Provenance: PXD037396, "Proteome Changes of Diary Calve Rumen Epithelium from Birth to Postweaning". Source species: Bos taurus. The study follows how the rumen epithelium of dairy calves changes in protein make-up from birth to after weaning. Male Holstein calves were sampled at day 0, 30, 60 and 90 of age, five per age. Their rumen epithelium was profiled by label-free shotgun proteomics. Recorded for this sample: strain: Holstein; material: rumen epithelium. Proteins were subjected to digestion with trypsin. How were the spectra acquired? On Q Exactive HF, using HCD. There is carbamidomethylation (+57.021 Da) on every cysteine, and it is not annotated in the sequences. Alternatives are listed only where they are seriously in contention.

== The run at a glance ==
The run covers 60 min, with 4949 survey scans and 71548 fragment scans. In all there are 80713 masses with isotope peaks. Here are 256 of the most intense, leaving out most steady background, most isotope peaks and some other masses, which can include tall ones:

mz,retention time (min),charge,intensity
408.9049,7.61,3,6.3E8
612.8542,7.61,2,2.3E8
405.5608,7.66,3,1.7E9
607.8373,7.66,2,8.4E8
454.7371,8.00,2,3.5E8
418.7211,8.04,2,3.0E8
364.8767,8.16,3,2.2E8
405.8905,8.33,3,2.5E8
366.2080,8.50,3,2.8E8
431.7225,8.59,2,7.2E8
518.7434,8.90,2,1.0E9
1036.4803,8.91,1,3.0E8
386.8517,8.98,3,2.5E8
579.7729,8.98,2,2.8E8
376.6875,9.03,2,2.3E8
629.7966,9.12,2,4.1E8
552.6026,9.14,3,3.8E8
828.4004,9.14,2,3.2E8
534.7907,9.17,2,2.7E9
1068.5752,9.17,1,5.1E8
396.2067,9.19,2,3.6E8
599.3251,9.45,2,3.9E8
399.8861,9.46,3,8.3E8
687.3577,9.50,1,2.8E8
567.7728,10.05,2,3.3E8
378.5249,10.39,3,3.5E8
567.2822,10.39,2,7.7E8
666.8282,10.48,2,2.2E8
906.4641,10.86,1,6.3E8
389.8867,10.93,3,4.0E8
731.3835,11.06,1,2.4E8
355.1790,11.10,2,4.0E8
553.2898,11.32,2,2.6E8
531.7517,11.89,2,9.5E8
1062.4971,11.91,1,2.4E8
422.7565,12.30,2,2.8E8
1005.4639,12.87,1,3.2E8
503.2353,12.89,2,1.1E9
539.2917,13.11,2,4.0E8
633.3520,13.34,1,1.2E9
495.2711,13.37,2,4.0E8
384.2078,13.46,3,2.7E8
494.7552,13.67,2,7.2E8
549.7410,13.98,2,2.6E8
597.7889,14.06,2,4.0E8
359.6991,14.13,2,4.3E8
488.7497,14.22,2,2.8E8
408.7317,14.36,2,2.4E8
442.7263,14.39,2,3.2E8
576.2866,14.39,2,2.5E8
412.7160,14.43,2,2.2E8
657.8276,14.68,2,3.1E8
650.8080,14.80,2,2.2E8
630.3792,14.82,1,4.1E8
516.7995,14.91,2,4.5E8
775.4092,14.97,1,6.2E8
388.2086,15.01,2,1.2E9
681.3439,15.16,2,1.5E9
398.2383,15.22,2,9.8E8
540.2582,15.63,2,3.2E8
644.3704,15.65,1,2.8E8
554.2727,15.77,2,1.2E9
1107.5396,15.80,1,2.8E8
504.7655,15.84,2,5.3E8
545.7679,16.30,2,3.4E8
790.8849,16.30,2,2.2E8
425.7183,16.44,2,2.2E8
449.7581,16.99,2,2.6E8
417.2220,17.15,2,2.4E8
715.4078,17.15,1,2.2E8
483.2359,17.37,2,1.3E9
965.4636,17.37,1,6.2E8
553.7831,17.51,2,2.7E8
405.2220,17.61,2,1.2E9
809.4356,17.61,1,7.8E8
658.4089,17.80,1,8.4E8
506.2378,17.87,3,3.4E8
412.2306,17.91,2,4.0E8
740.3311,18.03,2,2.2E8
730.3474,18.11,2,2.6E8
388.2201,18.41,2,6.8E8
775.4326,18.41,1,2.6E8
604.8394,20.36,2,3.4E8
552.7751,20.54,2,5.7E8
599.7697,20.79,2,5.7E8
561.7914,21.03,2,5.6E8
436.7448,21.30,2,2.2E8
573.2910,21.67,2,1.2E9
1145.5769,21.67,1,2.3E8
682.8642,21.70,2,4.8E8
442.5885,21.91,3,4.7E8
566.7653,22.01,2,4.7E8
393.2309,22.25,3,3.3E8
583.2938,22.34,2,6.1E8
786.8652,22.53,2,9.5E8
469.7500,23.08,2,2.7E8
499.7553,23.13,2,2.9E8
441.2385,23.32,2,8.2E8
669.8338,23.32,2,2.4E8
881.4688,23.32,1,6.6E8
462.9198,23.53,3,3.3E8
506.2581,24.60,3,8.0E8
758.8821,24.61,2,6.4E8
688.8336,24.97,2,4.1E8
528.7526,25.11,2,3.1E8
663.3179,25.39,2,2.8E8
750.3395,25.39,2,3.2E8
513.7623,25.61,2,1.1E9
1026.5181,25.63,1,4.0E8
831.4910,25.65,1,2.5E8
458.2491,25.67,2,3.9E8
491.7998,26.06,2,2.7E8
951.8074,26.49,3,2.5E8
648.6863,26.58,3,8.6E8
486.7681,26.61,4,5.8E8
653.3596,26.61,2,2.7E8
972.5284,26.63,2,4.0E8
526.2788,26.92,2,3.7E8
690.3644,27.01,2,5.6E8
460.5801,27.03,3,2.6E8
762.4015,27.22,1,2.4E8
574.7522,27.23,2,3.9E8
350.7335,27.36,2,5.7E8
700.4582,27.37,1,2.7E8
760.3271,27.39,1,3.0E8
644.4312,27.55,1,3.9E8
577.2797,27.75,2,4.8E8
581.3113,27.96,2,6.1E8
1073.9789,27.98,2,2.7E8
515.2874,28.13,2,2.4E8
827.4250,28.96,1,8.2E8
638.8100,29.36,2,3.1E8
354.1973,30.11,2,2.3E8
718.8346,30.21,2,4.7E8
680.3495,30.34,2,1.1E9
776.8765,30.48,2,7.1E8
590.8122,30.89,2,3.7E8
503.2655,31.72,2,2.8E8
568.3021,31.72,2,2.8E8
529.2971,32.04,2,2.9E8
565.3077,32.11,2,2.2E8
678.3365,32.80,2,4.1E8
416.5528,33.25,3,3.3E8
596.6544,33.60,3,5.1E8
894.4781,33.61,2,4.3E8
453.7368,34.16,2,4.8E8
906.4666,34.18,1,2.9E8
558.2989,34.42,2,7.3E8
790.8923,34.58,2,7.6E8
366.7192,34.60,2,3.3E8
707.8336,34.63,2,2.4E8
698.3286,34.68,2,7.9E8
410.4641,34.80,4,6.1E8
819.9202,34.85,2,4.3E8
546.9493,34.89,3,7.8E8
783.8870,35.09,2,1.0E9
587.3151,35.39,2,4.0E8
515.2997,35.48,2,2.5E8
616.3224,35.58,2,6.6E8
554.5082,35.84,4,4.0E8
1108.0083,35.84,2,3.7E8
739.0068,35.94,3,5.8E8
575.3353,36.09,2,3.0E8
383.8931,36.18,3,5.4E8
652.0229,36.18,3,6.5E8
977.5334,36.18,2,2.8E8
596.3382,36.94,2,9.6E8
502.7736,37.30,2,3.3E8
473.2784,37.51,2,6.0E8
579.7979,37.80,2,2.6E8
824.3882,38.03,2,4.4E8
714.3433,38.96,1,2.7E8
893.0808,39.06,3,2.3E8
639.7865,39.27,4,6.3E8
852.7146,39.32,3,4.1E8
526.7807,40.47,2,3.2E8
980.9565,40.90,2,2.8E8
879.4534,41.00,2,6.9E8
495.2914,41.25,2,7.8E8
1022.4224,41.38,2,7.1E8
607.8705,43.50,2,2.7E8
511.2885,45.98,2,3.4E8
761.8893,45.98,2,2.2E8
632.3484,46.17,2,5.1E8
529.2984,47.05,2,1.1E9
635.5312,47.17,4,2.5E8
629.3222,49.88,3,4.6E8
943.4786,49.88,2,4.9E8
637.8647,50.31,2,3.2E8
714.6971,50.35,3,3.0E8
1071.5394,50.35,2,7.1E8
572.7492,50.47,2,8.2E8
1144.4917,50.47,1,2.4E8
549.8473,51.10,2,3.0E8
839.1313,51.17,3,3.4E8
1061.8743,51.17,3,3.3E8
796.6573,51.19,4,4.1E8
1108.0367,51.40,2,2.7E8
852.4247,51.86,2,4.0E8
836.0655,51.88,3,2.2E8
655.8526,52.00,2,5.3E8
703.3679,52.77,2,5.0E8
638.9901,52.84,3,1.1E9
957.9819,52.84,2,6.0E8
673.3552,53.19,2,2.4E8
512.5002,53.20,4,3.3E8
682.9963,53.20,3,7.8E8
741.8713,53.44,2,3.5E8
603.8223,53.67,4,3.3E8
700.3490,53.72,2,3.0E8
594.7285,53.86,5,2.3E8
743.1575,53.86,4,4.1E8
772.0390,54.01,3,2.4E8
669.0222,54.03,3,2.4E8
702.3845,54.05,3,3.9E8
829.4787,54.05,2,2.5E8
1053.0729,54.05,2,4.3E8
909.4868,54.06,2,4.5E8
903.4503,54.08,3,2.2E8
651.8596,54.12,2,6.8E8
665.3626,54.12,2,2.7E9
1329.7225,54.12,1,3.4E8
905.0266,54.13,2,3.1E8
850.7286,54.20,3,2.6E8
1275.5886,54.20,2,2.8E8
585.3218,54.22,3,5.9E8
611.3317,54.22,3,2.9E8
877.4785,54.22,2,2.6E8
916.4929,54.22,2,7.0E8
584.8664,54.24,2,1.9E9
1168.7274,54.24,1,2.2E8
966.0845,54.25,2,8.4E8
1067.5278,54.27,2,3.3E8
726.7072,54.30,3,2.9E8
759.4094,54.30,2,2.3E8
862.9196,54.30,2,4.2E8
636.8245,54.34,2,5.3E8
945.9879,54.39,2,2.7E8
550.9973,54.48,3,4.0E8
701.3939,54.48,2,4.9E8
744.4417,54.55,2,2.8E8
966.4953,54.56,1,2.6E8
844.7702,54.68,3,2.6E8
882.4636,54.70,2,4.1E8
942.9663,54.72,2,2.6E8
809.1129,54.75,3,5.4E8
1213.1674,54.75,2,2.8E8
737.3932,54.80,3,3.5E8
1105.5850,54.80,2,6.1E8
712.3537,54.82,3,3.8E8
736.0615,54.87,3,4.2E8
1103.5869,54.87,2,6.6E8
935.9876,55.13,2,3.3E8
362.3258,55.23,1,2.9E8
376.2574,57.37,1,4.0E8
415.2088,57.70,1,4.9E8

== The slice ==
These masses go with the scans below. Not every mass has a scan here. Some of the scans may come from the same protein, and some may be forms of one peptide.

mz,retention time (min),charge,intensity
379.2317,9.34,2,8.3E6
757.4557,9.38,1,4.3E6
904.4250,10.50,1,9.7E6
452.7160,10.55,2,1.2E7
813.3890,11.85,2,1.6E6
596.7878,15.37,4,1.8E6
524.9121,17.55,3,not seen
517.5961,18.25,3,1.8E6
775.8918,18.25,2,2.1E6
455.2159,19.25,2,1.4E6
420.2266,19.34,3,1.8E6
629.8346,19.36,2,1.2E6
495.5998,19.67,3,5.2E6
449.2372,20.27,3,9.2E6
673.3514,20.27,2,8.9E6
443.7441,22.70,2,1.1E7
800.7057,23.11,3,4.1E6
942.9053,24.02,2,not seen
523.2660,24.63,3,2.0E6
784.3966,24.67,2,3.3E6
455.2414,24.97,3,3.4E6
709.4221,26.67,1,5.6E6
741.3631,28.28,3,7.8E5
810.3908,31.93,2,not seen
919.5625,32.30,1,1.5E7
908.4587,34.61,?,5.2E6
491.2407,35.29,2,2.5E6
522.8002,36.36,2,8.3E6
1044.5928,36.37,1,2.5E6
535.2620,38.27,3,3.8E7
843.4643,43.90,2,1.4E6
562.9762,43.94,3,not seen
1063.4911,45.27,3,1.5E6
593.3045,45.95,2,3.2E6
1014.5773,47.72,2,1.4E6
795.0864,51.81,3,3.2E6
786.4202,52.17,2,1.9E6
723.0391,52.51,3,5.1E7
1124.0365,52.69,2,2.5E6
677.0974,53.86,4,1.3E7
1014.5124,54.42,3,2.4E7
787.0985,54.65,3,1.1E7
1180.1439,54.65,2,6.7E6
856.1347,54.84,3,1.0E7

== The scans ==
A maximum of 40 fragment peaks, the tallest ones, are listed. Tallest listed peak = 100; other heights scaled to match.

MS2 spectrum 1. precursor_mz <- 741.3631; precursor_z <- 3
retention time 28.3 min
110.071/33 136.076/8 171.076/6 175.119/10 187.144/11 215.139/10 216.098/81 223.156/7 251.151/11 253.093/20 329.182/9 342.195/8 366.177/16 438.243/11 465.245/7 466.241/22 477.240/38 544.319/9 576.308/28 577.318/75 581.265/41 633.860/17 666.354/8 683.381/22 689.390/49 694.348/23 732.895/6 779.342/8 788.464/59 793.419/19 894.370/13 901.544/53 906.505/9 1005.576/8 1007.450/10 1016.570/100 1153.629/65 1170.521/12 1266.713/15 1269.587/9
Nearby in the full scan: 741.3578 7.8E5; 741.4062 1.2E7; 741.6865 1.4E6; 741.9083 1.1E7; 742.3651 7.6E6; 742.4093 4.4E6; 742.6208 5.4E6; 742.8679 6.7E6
Fragment annotation: 110.071 = imm H, 136.076 = imm Y, 175.119 = y1, 223.156 = a2, 251.151 = b2, 366.177 = b3, 544.319 = y5
Peptide call: HIDSAYTYQNEEQVGQAIR - 0.60
Further peaks fit a co-eluting peptide: SQIHDIVLVGGSTR, 2+, precursor 741.40. Ions: 216.098 = b2, 329.182 = b3, 466.241 = b4, 477.240 = y5, 576.308 = y6, 581.265 = b5, 689.390 = y7, 694.348 = b6, 788.464 = y8, 793.419 = b7, 901.544 = y9, 906.505 = b8, 1005.576 = b9, 1016.570 = y10, 1153.629 = y11, 1266.713 = y12

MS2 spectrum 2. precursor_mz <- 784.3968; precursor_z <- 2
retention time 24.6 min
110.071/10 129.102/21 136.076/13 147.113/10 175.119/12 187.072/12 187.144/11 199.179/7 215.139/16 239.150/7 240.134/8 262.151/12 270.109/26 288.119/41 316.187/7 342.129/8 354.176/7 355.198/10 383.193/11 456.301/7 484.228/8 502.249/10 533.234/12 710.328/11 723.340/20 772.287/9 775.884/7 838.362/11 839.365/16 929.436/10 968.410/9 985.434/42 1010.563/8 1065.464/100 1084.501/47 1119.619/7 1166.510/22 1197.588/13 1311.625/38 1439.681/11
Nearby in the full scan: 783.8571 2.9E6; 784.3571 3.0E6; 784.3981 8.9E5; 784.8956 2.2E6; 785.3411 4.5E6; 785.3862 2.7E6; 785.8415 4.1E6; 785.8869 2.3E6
Fragment annotation: 136.076 = imm Y, 175.119 = y1, 239.150 = b2-18, 240.134 = b2-17, 354.176 = b3-17, 723.340 = y6, 775.884 = p-17^2, 838.362 = y7, 968.410 = y8-17, 985.434 = y8, 1084.501 = y9, 1197.588 = y10, 1311.625 = y11, 1439.681 = y12
Peptide call: KQNIVFDNEAYAR - 0.99
Further peaks fit a co-eluting peptide: ADTLTPEECQQFK, 2+, precursor 783.86. Ions: 147.113 = y1, 187.072 = b2, 288.119 = b3, 502.249 = b5, 710.328 = y5, 839.365 = y6, 1065.464 = y8, 1166.510 = y9

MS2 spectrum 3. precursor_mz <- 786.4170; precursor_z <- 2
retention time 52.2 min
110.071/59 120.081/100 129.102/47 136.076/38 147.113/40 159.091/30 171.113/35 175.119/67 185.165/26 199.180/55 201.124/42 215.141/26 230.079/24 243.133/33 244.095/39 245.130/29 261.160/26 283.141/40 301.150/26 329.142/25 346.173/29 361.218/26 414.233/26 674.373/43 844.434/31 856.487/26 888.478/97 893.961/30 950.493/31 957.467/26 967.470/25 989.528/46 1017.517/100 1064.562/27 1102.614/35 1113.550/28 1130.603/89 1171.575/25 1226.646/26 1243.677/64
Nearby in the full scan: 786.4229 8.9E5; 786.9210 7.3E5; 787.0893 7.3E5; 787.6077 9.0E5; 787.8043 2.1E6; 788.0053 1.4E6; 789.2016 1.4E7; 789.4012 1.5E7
Fragment annotation: 175.119 = y1, 230.079 = b3, 301.150 = a4, 329.142 = b4, 361.218 = y3, 888.478 = y8, 1017.517 = y9, 1130.603 = y10, 1226.646 = y11-17, 1243.677 = y11
Peptide call: GDGVLLEGELLDVSR - 0.99

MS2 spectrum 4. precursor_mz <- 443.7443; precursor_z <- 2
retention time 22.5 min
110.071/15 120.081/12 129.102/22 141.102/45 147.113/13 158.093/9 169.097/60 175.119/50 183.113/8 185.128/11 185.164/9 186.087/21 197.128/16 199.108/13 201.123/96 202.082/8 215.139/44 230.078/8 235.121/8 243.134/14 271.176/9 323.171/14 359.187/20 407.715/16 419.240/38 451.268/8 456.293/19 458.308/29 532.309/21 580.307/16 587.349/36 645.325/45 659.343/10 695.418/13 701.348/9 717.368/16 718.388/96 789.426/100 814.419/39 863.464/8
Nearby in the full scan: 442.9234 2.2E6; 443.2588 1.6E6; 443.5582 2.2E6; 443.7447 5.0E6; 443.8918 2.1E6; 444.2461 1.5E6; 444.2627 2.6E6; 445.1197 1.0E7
Fragment annotation: 141.102 = a2, 158.093 = y1-17, 169.097 = b2, 175.119 = y1, 271.176 = y2-17, 458.308 = y4, 587.349 = y5, 718.388 = y6, 789.426 = y7
Peptide call: PAMEAVIR - 0.99

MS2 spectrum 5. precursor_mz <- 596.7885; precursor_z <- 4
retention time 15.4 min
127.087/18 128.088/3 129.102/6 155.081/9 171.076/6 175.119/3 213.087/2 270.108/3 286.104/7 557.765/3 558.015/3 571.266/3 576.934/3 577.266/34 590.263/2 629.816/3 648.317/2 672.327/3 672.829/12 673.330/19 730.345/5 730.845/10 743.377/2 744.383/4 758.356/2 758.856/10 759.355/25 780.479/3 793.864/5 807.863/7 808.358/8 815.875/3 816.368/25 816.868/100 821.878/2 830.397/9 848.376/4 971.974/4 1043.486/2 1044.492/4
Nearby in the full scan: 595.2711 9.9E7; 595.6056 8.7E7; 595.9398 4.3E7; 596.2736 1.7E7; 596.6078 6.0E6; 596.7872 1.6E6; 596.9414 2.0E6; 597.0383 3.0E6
Fragment annotation: 129.102 = a2, 175.119 = y1, 557.765 = y21^4, 558.015 = y21^4 iso1, 648.317 = y18^3, 821.878 = y15-17^2, 830.397 = y15^2, 848.376 = y7, 971.974 = y18^2, 1044.492 = y9-18
Peptide call: GVP[Oxidation]GDP[Oxidation]GLP[Oxidation]GRP[Oxidation]GTTIGDEDEKR - 0.25

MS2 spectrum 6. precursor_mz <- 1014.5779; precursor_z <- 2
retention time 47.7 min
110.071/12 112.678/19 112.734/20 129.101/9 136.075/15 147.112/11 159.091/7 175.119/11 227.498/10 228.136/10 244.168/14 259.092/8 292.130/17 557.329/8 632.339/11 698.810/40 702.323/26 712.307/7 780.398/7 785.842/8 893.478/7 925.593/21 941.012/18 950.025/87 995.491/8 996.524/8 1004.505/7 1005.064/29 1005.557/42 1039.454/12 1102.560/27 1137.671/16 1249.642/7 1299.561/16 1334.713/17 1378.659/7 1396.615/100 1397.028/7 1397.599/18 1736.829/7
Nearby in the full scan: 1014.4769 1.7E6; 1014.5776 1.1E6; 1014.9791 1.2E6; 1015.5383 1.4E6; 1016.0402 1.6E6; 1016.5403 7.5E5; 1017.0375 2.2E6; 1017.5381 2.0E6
Fragment annotation: 129.101 = y1-18, 147.112 = y1, 159.091 = imm W, 557.329 = y5, 925.593 = y8, 941.012 = b16^2, 1005.064 = p-18^2, 1005.557 = p-17^2, 1102.560 = b9, 1137.671 = y10
Peptide call: VWSTFLRPDLVRPALEK at M+1 - 0.70

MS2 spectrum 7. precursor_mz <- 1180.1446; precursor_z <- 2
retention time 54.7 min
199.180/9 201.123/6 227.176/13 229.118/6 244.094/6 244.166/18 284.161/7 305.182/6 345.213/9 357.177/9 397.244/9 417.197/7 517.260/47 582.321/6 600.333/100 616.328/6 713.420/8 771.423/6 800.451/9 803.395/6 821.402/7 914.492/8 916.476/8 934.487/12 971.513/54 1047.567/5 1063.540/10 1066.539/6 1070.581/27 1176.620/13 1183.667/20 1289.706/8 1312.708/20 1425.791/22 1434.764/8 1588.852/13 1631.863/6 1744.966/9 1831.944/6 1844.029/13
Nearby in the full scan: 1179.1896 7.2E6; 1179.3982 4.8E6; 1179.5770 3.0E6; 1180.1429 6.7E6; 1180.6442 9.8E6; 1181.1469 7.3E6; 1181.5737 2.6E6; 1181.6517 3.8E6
Fragment annotation: 199.180 = a2, 201.123 = internal-SL, 227.176 = b2, 229.118 = internal-LD, 244.094 = internal-DQ, 244.166 = y2, 345.213 = y3, 357.177 = internal-LDQ, 397.244 = b4-18, 417.197 = internal-TSLD, 582.321 = y6-18, 600.333 = y6, 713.420 = y7, 771.423 = b7, 800.451 = y8, 914.492 = y9, 916.476 = y17^2, 934.487 = b8, 971.513 = y10, 1047.567 = b9, 1070.581 = y11, 1176.620 = b10, 1183.667 = y12, 1289.706 = b11, 1312.708 = y13, 1425.791 = y14, 1588.852 = y15, 1831.944 = y17
Peptide call: ILTSLDQYLELVGNSLPGTTPK - 0.99

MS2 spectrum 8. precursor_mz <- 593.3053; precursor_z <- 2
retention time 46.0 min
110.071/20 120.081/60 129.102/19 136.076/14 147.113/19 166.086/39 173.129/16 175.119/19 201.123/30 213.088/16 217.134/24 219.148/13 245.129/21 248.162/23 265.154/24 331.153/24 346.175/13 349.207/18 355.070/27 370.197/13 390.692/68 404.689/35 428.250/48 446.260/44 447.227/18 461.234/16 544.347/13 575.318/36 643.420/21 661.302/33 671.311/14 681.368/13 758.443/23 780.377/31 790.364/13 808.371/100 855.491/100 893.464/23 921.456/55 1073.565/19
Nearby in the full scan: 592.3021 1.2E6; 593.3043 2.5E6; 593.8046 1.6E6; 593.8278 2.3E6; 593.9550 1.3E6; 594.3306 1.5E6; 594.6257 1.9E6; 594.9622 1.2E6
Fragment annotation: 110.071 = imm H, 120.081 = imm F, 166.086 = y1, 265.154 = y2, 331.153 = b6^2, 370.197 = b3-18, 404.689 = b7^2, 461.234 = b8^2, 661.302 = b6, 780.377 = a7, 790.364 = b7-18, 808.371 = b7, 893.464 = a8, 921.456 = b8
Peptide call: HLHSEGFLVF - 0.70

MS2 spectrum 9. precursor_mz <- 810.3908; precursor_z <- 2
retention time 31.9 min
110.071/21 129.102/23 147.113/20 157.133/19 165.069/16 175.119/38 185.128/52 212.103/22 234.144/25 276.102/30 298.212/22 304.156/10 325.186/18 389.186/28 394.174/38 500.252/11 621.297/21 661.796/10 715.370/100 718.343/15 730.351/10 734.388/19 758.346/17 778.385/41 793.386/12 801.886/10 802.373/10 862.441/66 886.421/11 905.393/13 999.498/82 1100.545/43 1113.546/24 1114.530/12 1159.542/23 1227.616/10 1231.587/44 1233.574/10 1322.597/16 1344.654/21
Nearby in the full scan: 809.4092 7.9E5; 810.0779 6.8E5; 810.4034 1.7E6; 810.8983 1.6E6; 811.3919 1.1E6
Fragment annotation: 110.071 = imm H, 157.133 = internal-AI-28, 175.119 = y1, 185.128 = internal-AI, 212.103 = b2-64, 276.102 = b2, 325.186 = b3-64, 389.186 = b3, 500.252 = y9^2, 715.370 = y7, 778.385 = p-64^2, 862.441 = y8, 905.393 = b7, 999.498 = y9, 1100.545 = y10, 1231.587 = y11, 1344.654 = y12
Peptide call: M[Oxidation]QIMTHFPGAISDR - 0.99

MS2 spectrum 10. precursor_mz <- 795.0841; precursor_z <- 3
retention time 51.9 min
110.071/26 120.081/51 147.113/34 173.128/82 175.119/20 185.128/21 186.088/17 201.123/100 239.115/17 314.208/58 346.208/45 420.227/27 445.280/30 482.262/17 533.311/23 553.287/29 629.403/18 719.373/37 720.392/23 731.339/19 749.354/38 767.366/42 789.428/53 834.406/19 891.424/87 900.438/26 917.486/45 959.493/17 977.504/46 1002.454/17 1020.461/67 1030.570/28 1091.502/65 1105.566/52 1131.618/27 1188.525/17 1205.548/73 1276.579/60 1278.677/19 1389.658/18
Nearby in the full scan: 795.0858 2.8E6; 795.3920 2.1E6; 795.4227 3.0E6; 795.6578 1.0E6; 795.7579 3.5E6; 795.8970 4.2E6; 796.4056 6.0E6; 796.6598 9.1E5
Fragment annotation: 110.071 = imm H, 120.081 = imm F, 147.113 = y1, 346.208 = y3, 445.280 = y4, 553.287 = b10^2, 629.403 = y6, 749.354 = b7-18, 767.366 = b7, 789.428 = y7, 917.486 = y8, 959.493 = b9-18, 977.504 = b9, 1030.570 = y9, 1105.566 = b10, 1131.618 = y10, 1278.677 = y11
Peptide call: EAQLHTSPLQFTLQCALVAQK - 0.99

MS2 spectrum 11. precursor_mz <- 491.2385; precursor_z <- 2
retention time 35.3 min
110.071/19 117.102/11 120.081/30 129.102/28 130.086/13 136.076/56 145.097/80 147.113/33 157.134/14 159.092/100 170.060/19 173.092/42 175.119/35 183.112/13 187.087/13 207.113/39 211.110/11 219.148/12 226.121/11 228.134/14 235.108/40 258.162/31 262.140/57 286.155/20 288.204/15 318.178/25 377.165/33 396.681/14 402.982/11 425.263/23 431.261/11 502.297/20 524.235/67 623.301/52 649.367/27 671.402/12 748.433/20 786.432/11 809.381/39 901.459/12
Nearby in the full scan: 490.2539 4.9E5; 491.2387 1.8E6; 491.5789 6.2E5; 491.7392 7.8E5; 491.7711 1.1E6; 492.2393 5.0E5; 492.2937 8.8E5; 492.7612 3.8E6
Fragment annotation: 120.081 = imm F, 129.102 = y1-18, 130.086 = y1-17, 145.097 = a2, 147.113 = y1, 159.092 = imm W, 173.092 = b2, 258.162 = internal-WV-28, 262.140 = y2, 286.155 = internal-WV, 377.165 = y3, 396.681 = y6-17^2, 524.235 = y4, 623.301 = y5, 809.381 = y6
Peptide call: TAWVFDDK - 0.99
Further peaks fit a co-eluting peptide: YAVFALGNK, 2+, precursor 491.77. Ions: 235.108 = b2, 318.178 = y3, 431.261 = y4, 502.297 = y5, 649.367 = y6, 748.433 = y7

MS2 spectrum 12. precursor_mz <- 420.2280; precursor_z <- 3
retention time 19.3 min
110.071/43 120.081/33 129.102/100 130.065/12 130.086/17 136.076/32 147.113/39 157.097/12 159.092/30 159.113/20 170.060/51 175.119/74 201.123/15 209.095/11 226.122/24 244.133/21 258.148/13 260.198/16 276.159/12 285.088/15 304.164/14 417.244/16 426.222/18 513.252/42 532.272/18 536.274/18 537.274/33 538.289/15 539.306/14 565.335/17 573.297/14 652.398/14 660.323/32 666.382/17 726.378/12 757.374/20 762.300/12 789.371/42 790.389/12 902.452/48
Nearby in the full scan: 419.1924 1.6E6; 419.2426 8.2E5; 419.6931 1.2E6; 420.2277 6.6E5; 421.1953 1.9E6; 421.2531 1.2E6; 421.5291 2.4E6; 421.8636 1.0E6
Fragment annotation: 175.119 = y1, 201.123 = a2, 304.164 = y2, 417.244 = y3, 532.272 = y4, 573.297 = y9^2, 660.323 = y5, 789.371 = y6, 902.452 = y7
Peptide call: IDKLEQDIER - 0.99

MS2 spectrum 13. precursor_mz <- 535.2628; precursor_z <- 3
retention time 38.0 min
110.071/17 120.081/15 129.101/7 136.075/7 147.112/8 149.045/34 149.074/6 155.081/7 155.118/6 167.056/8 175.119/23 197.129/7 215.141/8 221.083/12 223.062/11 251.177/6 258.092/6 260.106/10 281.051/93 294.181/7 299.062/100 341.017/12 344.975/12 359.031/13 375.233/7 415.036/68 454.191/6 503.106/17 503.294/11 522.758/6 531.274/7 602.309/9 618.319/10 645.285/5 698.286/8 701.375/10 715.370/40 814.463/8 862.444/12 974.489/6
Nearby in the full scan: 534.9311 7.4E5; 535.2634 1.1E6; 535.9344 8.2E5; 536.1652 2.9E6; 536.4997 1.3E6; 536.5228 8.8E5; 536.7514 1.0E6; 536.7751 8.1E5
Relative to scan 9, the neutral mass is about 16.00 Da lighter. Shared peaks include that scan's y1, y7 and y8. Shifted by that mass: that scan's b2 to 260.106.
Fragment annotation: 110.071 = imm H, 120.081 = imm F, 175.119 = y1, 260.106 = b2, 618.319 = y6, 715.370 = y7, 862.444 = y8
Peptide call: MQIMTHFPGAISDR - 0.90

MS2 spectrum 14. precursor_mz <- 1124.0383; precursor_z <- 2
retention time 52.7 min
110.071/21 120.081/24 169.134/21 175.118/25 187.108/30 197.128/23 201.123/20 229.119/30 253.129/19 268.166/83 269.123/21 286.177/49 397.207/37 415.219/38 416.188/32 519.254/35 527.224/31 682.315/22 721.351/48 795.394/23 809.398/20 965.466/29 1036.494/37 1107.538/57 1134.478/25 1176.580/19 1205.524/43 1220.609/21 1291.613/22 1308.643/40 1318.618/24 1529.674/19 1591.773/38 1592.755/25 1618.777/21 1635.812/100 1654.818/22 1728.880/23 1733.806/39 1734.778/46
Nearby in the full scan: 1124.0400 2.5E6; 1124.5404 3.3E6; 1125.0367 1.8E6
Fragment annotation: 120.081 = imm F, 175.118 = y1, 187.108 = b2, 201.123 = internal-VE-28, 229.119 = internal-VE, 268.166 = b3-18, 269.123 = internal-PGN, 286.177 = b3, 415.219 = internal-SVVE, 519.254 = y5, 682.315 = y6, 795.394 = y7, 965.466 = y9-98, 1036.494 = y10-98, 1107.538 = y11-98, 1134.478 = y10, 1205.524 = y11, 1220.609 = y12-98, 1318.618 = y12, 1635.812 = y16-98, 1733.806 = y16
Peptide call: VSVVEPGNFIAATS[Phospho]LYGGTER - 0.90

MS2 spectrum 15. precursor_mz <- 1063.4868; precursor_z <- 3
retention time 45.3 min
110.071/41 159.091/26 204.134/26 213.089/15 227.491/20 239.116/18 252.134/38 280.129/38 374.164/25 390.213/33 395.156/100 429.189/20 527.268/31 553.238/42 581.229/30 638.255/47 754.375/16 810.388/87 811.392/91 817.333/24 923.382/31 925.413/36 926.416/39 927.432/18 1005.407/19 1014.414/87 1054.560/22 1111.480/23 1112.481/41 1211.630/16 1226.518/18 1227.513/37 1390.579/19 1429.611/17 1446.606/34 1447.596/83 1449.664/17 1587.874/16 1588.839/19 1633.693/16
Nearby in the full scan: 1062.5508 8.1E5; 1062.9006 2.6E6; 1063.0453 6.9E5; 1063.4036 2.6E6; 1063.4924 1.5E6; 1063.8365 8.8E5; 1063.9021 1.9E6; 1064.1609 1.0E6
Fragment annotation: no assignments
Peptide call: unassigned

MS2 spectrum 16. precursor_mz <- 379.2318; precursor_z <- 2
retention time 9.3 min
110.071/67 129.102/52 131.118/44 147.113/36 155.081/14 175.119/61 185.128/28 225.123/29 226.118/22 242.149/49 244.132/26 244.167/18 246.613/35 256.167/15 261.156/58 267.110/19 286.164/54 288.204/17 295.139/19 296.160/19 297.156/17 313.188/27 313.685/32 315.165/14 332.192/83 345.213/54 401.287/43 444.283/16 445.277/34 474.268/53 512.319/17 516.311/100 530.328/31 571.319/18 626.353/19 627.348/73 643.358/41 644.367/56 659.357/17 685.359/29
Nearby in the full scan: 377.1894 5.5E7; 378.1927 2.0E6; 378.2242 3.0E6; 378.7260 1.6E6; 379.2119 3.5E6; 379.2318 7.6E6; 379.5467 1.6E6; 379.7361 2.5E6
Fragment annotation: 129.102 = y1-18, 147.113 = y1, 185.128 = internal-AI, 225.123 = b2-17, 242.149 = b2, 244.132 = y2-17, 256.167 = internal-AIA, 261.156 = y2, 296.160 = b3-17, 313.188 = b3, 315.165 = y3-17, 332.192 = y3, 445.277 = y4, 516.311 = y5, 627.348 = y6-17, 644.367 = y6
Peptide call: IQAIANK - 0.99

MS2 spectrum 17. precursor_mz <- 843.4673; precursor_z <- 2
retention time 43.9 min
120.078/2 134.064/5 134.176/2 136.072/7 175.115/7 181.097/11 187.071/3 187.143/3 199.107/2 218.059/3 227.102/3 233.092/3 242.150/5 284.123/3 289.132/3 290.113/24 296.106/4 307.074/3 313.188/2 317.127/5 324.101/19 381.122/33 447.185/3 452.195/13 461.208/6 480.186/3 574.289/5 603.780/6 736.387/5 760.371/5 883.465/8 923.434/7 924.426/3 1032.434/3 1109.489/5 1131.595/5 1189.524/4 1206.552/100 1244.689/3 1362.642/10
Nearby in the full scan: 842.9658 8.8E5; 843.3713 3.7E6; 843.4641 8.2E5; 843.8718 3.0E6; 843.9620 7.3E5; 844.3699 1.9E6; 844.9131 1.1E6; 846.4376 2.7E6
Fragment annotation: 187.143 = a2, 289.132 = y2-17, 736.387 = y13^2
Peptide call: TIPMTINDIVKPGMR - 0.60 or LQAQLSELQAQLSQK at M+1 - 0.15
The fragments do not clearly separate these candidates.
Further peaks fit a co-eluting peptide: YCGVPGEYWLGNDR, 2+, precursor 843.37. Ions: 324.101 = b2, 381.122 = b3, 461.208 = y4, 760.371 = y6, 923.434 = y7, 1206.552 = y10, 1362.642 = y12

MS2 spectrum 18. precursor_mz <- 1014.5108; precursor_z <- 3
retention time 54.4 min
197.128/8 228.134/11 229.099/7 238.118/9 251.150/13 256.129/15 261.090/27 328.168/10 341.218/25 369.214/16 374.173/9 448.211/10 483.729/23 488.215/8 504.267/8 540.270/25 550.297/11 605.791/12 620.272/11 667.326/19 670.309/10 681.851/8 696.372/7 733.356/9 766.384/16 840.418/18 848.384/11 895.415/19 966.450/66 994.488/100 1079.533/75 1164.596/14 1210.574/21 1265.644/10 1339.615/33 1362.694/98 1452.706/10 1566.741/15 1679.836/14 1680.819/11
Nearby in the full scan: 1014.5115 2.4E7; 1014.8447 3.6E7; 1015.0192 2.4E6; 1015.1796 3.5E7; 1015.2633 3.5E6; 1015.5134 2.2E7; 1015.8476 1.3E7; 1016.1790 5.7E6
Fragment annotation: 228.134 = internal-LN, 229.099 = internal-PM, 238.118 = internal-PTG-18, 251.150 = b2, 256.129 = internal-PTG, 261.090 = internal-ME, 328.168 = internal-PMV, 341.218 = internal-LNL, 369.214 = internal-LPTG, 374.173 = internal-IME, 448.211 = b8^2, 483.729 = b9^2, 488.215 = internal-MELN, 504.267 = y4, 540.270 = b10^2, 550.297 = b5, 605.791 = b11^2, 620.272 = internal-PMVYE, 667.326 = y5, 670.309 = b12^2, 681.851 = y12^2, 733.356 = internal-PMVYEL, 840.418 = b15^2, 895.415 = b8, 966.450 = b9, 994.488 = y8, 1079.533 = b10, 1164.596 = y10, 1210.574 = b11, 1265.644 = y11, 1339.615 = b12, 1362.694 = y12, 1452.706 = b13, 1566.741 = b14, 1679.836 = b15
Peptide call: HLEGLSEEAIMELNLPTGIPMVYELDK - 0.99

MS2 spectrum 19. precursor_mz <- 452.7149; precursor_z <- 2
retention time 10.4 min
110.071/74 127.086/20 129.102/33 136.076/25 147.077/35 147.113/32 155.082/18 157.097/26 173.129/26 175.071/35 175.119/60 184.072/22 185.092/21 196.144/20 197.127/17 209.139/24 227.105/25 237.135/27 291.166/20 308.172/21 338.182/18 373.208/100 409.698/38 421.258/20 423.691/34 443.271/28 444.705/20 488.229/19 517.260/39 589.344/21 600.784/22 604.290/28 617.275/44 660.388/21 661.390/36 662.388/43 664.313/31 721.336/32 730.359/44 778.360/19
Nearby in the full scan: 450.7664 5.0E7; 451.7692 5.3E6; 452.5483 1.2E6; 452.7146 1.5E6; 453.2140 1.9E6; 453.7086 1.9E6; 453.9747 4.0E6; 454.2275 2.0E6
Fragment annotation: 129.102 = y1-18, 147.077 = a2, 147.113 = y1, 175.071 = b2, 373.208 = y3, 488.229 = y4, 617.275 = y5, 730.359 = y6
Peptide call: SSLEDPEK - 0.99

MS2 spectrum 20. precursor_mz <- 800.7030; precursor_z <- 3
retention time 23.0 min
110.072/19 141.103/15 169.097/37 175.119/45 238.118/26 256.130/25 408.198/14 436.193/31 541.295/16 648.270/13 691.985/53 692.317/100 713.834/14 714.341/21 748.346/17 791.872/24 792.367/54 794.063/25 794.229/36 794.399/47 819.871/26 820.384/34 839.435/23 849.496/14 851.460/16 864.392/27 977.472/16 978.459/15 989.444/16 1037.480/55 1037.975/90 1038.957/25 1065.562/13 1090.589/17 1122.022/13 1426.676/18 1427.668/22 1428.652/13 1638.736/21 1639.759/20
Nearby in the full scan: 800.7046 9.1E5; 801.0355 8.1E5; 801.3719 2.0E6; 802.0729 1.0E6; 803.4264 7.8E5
Fragment annotation: 110.072 = imm H, 175.119 = y1, 238.118 = b3-18, 256.130 = b3, 436.193 = internal-PGSGH, 713.834 = y13^2, 714.341 = y13^2 iso1, 819.871 = y15^2, 864.392 = y7, 977.472 = y8, 1037.480 = y20^2, 1037.975 = y20^2 iso1, 1426.676 = y13, 1427.668 = y13 iso1, 1638.736 = y15
Peptide call: ASPAPGSGHPDGPGTHLEMNSLDR - 0.90

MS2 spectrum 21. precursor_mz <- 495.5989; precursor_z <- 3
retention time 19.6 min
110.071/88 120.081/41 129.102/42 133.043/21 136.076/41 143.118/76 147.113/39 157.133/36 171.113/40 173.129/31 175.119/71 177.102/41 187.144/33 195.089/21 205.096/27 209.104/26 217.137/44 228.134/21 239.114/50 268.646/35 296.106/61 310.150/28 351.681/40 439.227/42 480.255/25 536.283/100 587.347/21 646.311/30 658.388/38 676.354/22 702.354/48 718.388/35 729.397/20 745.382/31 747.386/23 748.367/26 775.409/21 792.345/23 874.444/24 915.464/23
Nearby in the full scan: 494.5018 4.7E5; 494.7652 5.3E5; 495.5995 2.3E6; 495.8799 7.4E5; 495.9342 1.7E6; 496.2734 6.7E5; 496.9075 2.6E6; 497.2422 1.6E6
Fragment annotation: 110.071 = imm H, 136.076 = imm Y, 143.118 = a2, 171.113 = b2, 175.119 = y1, 268.646 = y4^2, 310.150 = internal-THA, 439.227 = y3, 480.255 = b5, 536.283 = y4, 729.397 = b8-18, 874.444 = y8-18
Peptide call: AVTHALT[Dehydrated]ATTPYTR - 0.20 or AVTHALTATT[Dehydrated]PYTR - 0.10 or AVTHALTAT[Dehydrated]TPYTR - 0.10
The site of the modification is ambiguous.

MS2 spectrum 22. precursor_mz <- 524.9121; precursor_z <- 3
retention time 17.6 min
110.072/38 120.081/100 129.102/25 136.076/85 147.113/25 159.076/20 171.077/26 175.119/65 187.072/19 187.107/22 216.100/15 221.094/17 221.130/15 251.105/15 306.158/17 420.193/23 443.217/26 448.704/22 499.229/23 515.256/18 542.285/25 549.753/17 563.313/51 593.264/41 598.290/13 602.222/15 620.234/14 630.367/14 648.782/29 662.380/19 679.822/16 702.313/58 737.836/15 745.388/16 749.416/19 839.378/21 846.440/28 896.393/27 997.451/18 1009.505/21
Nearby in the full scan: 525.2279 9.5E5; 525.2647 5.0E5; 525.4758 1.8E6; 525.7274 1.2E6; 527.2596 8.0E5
Fragment annotation: 136.076 = imm Y, 175.119 = y1, 187.107 = a2, 593.264 = b10^2, 598.290 = y10^2, 630.367 = y5, 679.822 = y11^2, 745.388 = y6, 846.440 = y7, 1009.505 = y8
Peptide call: VDYGEYTDKNNVR - 0.99

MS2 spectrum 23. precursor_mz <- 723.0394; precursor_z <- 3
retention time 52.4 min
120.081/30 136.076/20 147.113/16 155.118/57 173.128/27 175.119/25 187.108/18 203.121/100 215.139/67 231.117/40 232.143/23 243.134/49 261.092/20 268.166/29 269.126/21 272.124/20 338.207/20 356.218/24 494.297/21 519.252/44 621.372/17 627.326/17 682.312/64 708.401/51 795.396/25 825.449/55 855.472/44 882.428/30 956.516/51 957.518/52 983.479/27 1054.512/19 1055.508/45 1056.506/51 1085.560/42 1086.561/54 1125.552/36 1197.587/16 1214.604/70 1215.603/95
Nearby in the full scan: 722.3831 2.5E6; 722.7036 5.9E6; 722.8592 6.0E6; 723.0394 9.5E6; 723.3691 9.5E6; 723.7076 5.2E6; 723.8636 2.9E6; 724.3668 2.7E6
Compared with scan 14, this peptide measures about 79.97 Da lighter. Shared peaks include that scan's b2, y1, y5, y6 and y7. Shifted by that mass: that scan's y10 to 1054.512, y11 to 1125.552.
Fragment annotation: 120.081 = imm F, 136.076 = imm Y, 175.119 = y1, 187.108 = b2, 268.166 = b3-18, 269.126 = internal-PGN, 519.252 = y5, 682.312 = y6, 795.396 = y7, 882.428 = y8, 983.479 = y9, 1054.512 = y10, 1125.552 = y11
Peptide call: VSVVEPGNFIAATSLYGGTER - 0.90

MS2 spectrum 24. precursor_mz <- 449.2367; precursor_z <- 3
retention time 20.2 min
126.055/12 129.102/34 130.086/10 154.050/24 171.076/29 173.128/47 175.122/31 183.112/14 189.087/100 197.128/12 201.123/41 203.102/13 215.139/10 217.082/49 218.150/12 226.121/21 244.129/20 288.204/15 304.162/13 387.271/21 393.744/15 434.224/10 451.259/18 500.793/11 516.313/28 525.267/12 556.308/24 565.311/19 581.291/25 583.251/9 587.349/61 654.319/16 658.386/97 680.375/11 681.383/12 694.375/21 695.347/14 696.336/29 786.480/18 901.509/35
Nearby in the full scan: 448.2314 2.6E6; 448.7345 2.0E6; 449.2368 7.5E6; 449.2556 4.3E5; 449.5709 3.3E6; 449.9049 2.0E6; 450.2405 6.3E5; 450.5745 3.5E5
Fragment annotation: 175.122 = y1, 189.087 = a2, 217.082 = b2, 244.129 = internal-DK, 288.204 = y2, 387.271 = y3, 393.744 = y7^2, 451.259 = y8^2, 500.793 = y9^2, 516.313 = y4, 556.308 = y10-18^2, 565.311 = y10^2, 587.349 = y5, 658.386 = y6, 786.480 = y7, 901.509 = y8
Peptide call: SEEVDKAAEVIR - 0.99

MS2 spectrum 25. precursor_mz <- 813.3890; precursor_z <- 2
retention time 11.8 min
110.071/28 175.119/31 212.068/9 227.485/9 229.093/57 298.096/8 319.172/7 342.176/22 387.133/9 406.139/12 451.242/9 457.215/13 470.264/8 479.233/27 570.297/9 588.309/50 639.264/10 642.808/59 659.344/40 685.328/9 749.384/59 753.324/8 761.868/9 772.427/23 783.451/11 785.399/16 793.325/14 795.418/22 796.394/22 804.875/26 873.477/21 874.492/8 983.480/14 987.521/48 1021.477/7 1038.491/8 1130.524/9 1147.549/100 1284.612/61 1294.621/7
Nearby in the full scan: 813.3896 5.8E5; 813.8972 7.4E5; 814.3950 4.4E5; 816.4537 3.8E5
Fragment annotation: 110.071 = imm H, 175.119 = y1, 212.068 = b2-17, 229.093 = b2, 298.096 = internal-HC, 319.172 = y3, 342.176 = b3, 451.242 = a4, 479.233 = b4, 570.297 = y6-18, 588.309 = y6, 639.264 = b5, 642.808 = y12^2, 659.344 = y7, 772.427 = y8, 804.875 = p-17^2, 873.477 = y9, 987.521 = y10, 1130.524 = y11-17, 1147.549 = y11, 1284.612 = y12
Peptide call: NNIHCNTIAPTAGSR - 0.99

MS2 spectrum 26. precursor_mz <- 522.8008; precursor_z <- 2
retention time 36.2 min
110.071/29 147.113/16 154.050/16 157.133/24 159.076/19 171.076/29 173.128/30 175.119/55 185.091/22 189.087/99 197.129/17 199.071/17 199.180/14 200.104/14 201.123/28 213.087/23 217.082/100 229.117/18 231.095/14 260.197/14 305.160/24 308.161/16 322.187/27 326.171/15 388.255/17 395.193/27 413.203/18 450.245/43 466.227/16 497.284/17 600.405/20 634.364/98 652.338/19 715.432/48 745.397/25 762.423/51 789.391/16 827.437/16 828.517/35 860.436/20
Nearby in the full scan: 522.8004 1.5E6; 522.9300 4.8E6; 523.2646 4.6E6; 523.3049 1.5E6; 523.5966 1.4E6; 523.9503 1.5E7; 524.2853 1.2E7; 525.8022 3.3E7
Fragment annotation: 147.113 = y1, 189.087 = a2, 199.071 = b2-18, 217.082 = b2, 260.197 = y2, 388.255 = y3, 600.405 = y5, 715.432 = y6, 828.517 = y7
Peptide call: SEIDLVQIK - 0.85 or SEIDLNLIK - 0.10
The fragments do not clearly separate these candidates.

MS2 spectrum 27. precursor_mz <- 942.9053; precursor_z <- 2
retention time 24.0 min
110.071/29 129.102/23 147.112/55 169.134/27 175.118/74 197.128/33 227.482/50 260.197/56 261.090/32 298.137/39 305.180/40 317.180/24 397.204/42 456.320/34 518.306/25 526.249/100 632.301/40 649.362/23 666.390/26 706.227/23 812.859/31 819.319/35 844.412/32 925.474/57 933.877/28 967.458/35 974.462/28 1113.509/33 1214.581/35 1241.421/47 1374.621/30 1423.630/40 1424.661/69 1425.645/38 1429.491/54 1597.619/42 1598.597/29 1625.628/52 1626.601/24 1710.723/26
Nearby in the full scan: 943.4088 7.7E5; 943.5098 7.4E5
Fragment annotation: 129.102 = y1-18, 147.112 = y1, 260.197 = y2, 261.090 = b2, 456.320 = y4, 812.859 = y15^2, 1214.581 = y12, 1241.421 = b11, 1374.621 = y13, 1429.491 = b13, 1597.619 = a15, 1625.628 = b15
Peptide call: MESYCTSGSTDTSPVIK, carrying a sodium ion in place of a proton (+21.982 Da) at an undetermined site - 0.40

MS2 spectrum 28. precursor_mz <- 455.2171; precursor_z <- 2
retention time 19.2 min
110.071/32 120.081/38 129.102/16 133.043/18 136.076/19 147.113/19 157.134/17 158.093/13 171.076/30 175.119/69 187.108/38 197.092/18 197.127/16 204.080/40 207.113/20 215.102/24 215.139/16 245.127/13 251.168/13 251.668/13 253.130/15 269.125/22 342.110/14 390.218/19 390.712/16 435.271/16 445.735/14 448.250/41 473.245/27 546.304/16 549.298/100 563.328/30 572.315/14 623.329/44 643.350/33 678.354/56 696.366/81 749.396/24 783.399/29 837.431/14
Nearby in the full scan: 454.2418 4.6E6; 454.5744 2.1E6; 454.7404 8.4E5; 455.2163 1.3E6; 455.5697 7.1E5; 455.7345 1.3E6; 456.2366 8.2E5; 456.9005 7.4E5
Fragment annotation: 120.081 = imm F, 133.043 = a1, 158.093 = y1-17, 175.119 = y1, 204.080 = a2, 435.271 = y3, 546.304 = y4-17, 563.328 = y4, 678.354 = y5, 749.396 = y6
Peptide call: CADQFIR - 0.99

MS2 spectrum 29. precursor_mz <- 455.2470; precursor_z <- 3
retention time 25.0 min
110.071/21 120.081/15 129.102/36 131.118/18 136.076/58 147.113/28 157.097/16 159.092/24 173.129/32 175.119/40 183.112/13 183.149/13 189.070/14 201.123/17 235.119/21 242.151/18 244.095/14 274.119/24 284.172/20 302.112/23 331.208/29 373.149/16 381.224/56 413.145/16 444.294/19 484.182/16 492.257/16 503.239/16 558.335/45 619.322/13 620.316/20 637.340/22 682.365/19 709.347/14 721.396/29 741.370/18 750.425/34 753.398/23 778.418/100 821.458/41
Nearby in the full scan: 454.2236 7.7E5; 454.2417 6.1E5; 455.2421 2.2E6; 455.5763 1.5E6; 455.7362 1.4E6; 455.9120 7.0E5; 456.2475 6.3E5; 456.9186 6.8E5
Fragment annotation: 110.071 = imm H, 129.102 = y1-18, 147.113 = y1, 159.092 = imm W, 242.151 = b2, 284.172 = y2, 373.149 = internal-DWA, 381.224 = y3, 492.257 = y4-17, 620.316 = y5-17, 637.340 = y5, 750.425 = y6, 821.458 = y7
Peptide call: LQDWALQQPHK - 0.90

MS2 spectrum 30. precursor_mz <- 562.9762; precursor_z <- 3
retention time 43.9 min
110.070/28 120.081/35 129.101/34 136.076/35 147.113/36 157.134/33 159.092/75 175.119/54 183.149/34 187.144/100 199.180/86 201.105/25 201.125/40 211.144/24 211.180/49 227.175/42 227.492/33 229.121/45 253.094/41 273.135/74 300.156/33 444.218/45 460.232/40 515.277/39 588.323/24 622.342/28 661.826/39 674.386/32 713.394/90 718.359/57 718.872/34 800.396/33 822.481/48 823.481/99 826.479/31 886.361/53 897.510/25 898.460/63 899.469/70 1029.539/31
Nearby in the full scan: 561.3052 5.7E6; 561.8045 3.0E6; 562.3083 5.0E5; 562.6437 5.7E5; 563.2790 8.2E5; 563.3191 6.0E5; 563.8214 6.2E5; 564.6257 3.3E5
Fragment annotation: 175.119 = y1, 187.144 = a2, 460.232 = y4, 515.277 = y9^2, 588.323 = y5, 622.342 = y11^2, 1029.539 = y9
Peptide call: TIPMTINDIVKPGMR at M+1 - 0.90

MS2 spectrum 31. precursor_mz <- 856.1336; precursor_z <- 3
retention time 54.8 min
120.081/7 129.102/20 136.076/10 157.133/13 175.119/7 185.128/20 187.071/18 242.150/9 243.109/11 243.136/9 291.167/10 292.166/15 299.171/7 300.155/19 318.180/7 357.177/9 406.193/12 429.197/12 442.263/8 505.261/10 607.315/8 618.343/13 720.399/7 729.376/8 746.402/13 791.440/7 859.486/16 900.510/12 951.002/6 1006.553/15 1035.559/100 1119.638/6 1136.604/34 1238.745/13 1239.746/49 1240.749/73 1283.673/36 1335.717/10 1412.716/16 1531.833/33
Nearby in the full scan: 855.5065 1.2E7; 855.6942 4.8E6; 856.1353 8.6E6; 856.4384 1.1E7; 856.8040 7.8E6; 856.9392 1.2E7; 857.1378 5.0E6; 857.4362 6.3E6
Fragment annotation: 120.081 = imm F, 129.102 = y1-18, 136.076 = imm Y, 157.133 = a2, 185.128 = b2, 242.150 = internal-LQ, 243.109 = internal-NQ, 291.167 = y3, 292.166 = internal-YK, 299.171 = b3, 318.180 = internal-FAV, 406.193 = y4, 505.261 = y5, 618.343 = y6, 729.376 = y7-17, 746.402 = y7, 859.486 = y8, 1006.553 = y9, 1035.559 = b9, 1119.638 = y10, 1335.717 = y12, 1531.833 = y14
Peptide call: LANQFAVYKPVTDLFLQLVDSGK - 0.99
Further peaks fit a co-eluting peptide: DALEFTPFAIEVGFR, 2+, precursor 856.44. Ions: 175.119 = y1, 187.071 = b2, 300.155 = b3, 429.197 = b4, 607.315 = y5, 720.399 = y6, 791.440 = y7, 1136.604 = y10, 1283.673 = y11, 1412.716 = y12

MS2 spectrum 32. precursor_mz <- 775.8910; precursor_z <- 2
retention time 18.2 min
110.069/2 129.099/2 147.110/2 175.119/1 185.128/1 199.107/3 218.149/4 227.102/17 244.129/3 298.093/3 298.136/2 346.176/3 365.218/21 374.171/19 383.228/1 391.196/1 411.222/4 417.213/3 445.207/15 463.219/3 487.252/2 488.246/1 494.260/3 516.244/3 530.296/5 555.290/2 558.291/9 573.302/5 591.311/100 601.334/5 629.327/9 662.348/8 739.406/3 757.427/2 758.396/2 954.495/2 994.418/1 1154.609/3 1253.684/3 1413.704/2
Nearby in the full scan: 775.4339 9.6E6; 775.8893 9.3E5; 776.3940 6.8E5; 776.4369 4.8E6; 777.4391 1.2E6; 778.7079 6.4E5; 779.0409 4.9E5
Fragment annotation: 110.069 = imm H, 175.119 = y1, 298.093 = b2, 739.406 = y6, 954.495 = y8, 1154.609 = y10, 1253.684 = y11, 1413.704 = y12
Peptide call: HCVTVNTPPEQLR - 0.90

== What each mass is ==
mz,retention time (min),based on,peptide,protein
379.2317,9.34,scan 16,IQAIANK,BDH1
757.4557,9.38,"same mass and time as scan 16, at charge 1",IQAIANK,BDH1
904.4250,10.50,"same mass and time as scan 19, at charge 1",SSLEDPEK,BDH1
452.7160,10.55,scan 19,SSLEDPEK,BDH1
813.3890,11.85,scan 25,NNIHCNTIAPTAGSR,HSD17B4
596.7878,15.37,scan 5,GVP[Oxidation]GDP[Oxidation]GLP[Oxidation]GRP[Oxidation]GTTIGDEDEKR (only a guess),"COL4A2, if the peptide is right"
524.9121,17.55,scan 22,VDYGEYTDKNNVR,SSBP1
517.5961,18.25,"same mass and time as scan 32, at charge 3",HCVTVNTPPEQLR,LRPPRC
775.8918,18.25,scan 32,HCVTVNTPPEQLR,LRPPRC
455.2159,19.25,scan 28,CADQFIR,COL4A2
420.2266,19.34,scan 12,IDKLEQDIER,ZC3H15
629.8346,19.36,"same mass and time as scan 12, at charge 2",IDKLEQDIER,ZC3H15
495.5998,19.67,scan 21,AVTHALT[Dehydrated]ATTPYTR (only a guess),"BDH1, if the peptide is right"
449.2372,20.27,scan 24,SEEVDKAAEVIR,BDH1
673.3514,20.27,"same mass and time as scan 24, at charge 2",SEEVDKAAEVIR,BDH1
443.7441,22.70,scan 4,PAMEAVIR,NIBAN2
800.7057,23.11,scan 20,ASPAPGSGHPDGPGTHLEMNSLDR,TOMM70
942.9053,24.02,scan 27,MESYCTSGSTDTSPVIK with a sodium ion in place of a proton (+21.982 Da) (unlocalised) (only a guess),"BDH1, if the peptide is right"
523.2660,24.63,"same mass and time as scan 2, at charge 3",KQNIVFDNEAYAR,LRPPRC
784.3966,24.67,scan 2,KQNIVFDNEAYAR,LRPPRC
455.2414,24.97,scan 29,LQDWALQQPHK,GAMT
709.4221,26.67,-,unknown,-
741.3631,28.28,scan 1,HIDSAYTYQNEEQVGQAIR (uncertain),"NADP-dependent oxidoreductase domain-containing protein (M0QW04), if the peptide is right"
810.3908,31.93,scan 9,M[Oxidation]QIMTHFPGAISDR,BDH1
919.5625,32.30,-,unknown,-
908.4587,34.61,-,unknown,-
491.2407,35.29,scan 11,TAWVFDDK,EIF2S1
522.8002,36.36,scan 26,SEIDLVQIK,ANXA7
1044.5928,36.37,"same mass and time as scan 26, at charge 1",SEIDLVQIK,ANXA7
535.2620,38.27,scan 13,MQIMTHFPGAISDR,BDH1
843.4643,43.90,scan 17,TIPMTINDIVKPGMR (uncertain),"DNAJB4, if the peptide is right"
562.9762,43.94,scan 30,TIPMTINDIVKPGMR at M+1,DNAJB4
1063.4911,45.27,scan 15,unknown,-
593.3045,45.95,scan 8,HLHSEGFLVF (uncertain),"BDH1, if the peptide is right"
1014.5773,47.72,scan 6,VWSTFLRPDLVRPALEK at M+1 (uncertain),"NADP-dependent oxidoreductase domain-containing protein (M0QW04), if the peptide is right"
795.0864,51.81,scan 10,EAQLHTSPLQFTLQCALVAQK,LRPPRC
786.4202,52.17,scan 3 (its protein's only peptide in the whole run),GDGVLLEGELLDVSR,ARPIN (rests on one peptide)
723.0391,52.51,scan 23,VSVVEPGNFIAATSLYGGTER,BDH1
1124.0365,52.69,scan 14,VSVVEPGNFIAATS[Phospho]LYGGTER,BDH1
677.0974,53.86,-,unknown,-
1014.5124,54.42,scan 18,HLEGLSEEAIMELNLPTGIPMVYELDK,PGAM1
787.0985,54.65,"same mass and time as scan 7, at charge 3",ILTSLDQYLELVGNSLPGTTPK,NIBAN2
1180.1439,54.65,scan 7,ILTSLDQYLELVGNSLPGTTPK,NIBAN2
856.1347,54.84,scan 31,LANQFAVYKPVTDLFLQLVDSGK,LRPPRC

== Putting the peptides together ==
- Scans 2, 10, 31 and 32: 4 peptides of Leucine-rich PPR motif-containing protein, mitochondrial (LRPPRC, A0AAA9SR44). These scans cover residues 380-392, 400-420, 1070-1082 and 1254-1276 of its 1404 residues.
- Scans 4 and 7: 2 peptides of Protein Niban 2 (NIBAN2, A0AAA9RW37). These scans cover residues 264-285 and 439-446 of its 885 residues.
- Scans 9, 13, 14, 16, 19, 23 and 24: 5 peptides of D-beta-hydroxybutyrate dehydrogenase, mitochondrial (BDH1, Q02337). These scans cover residues 117-136, 233-260 and 327-340 of its 344 residues. Scans 8, 21 and 27 may belong here too.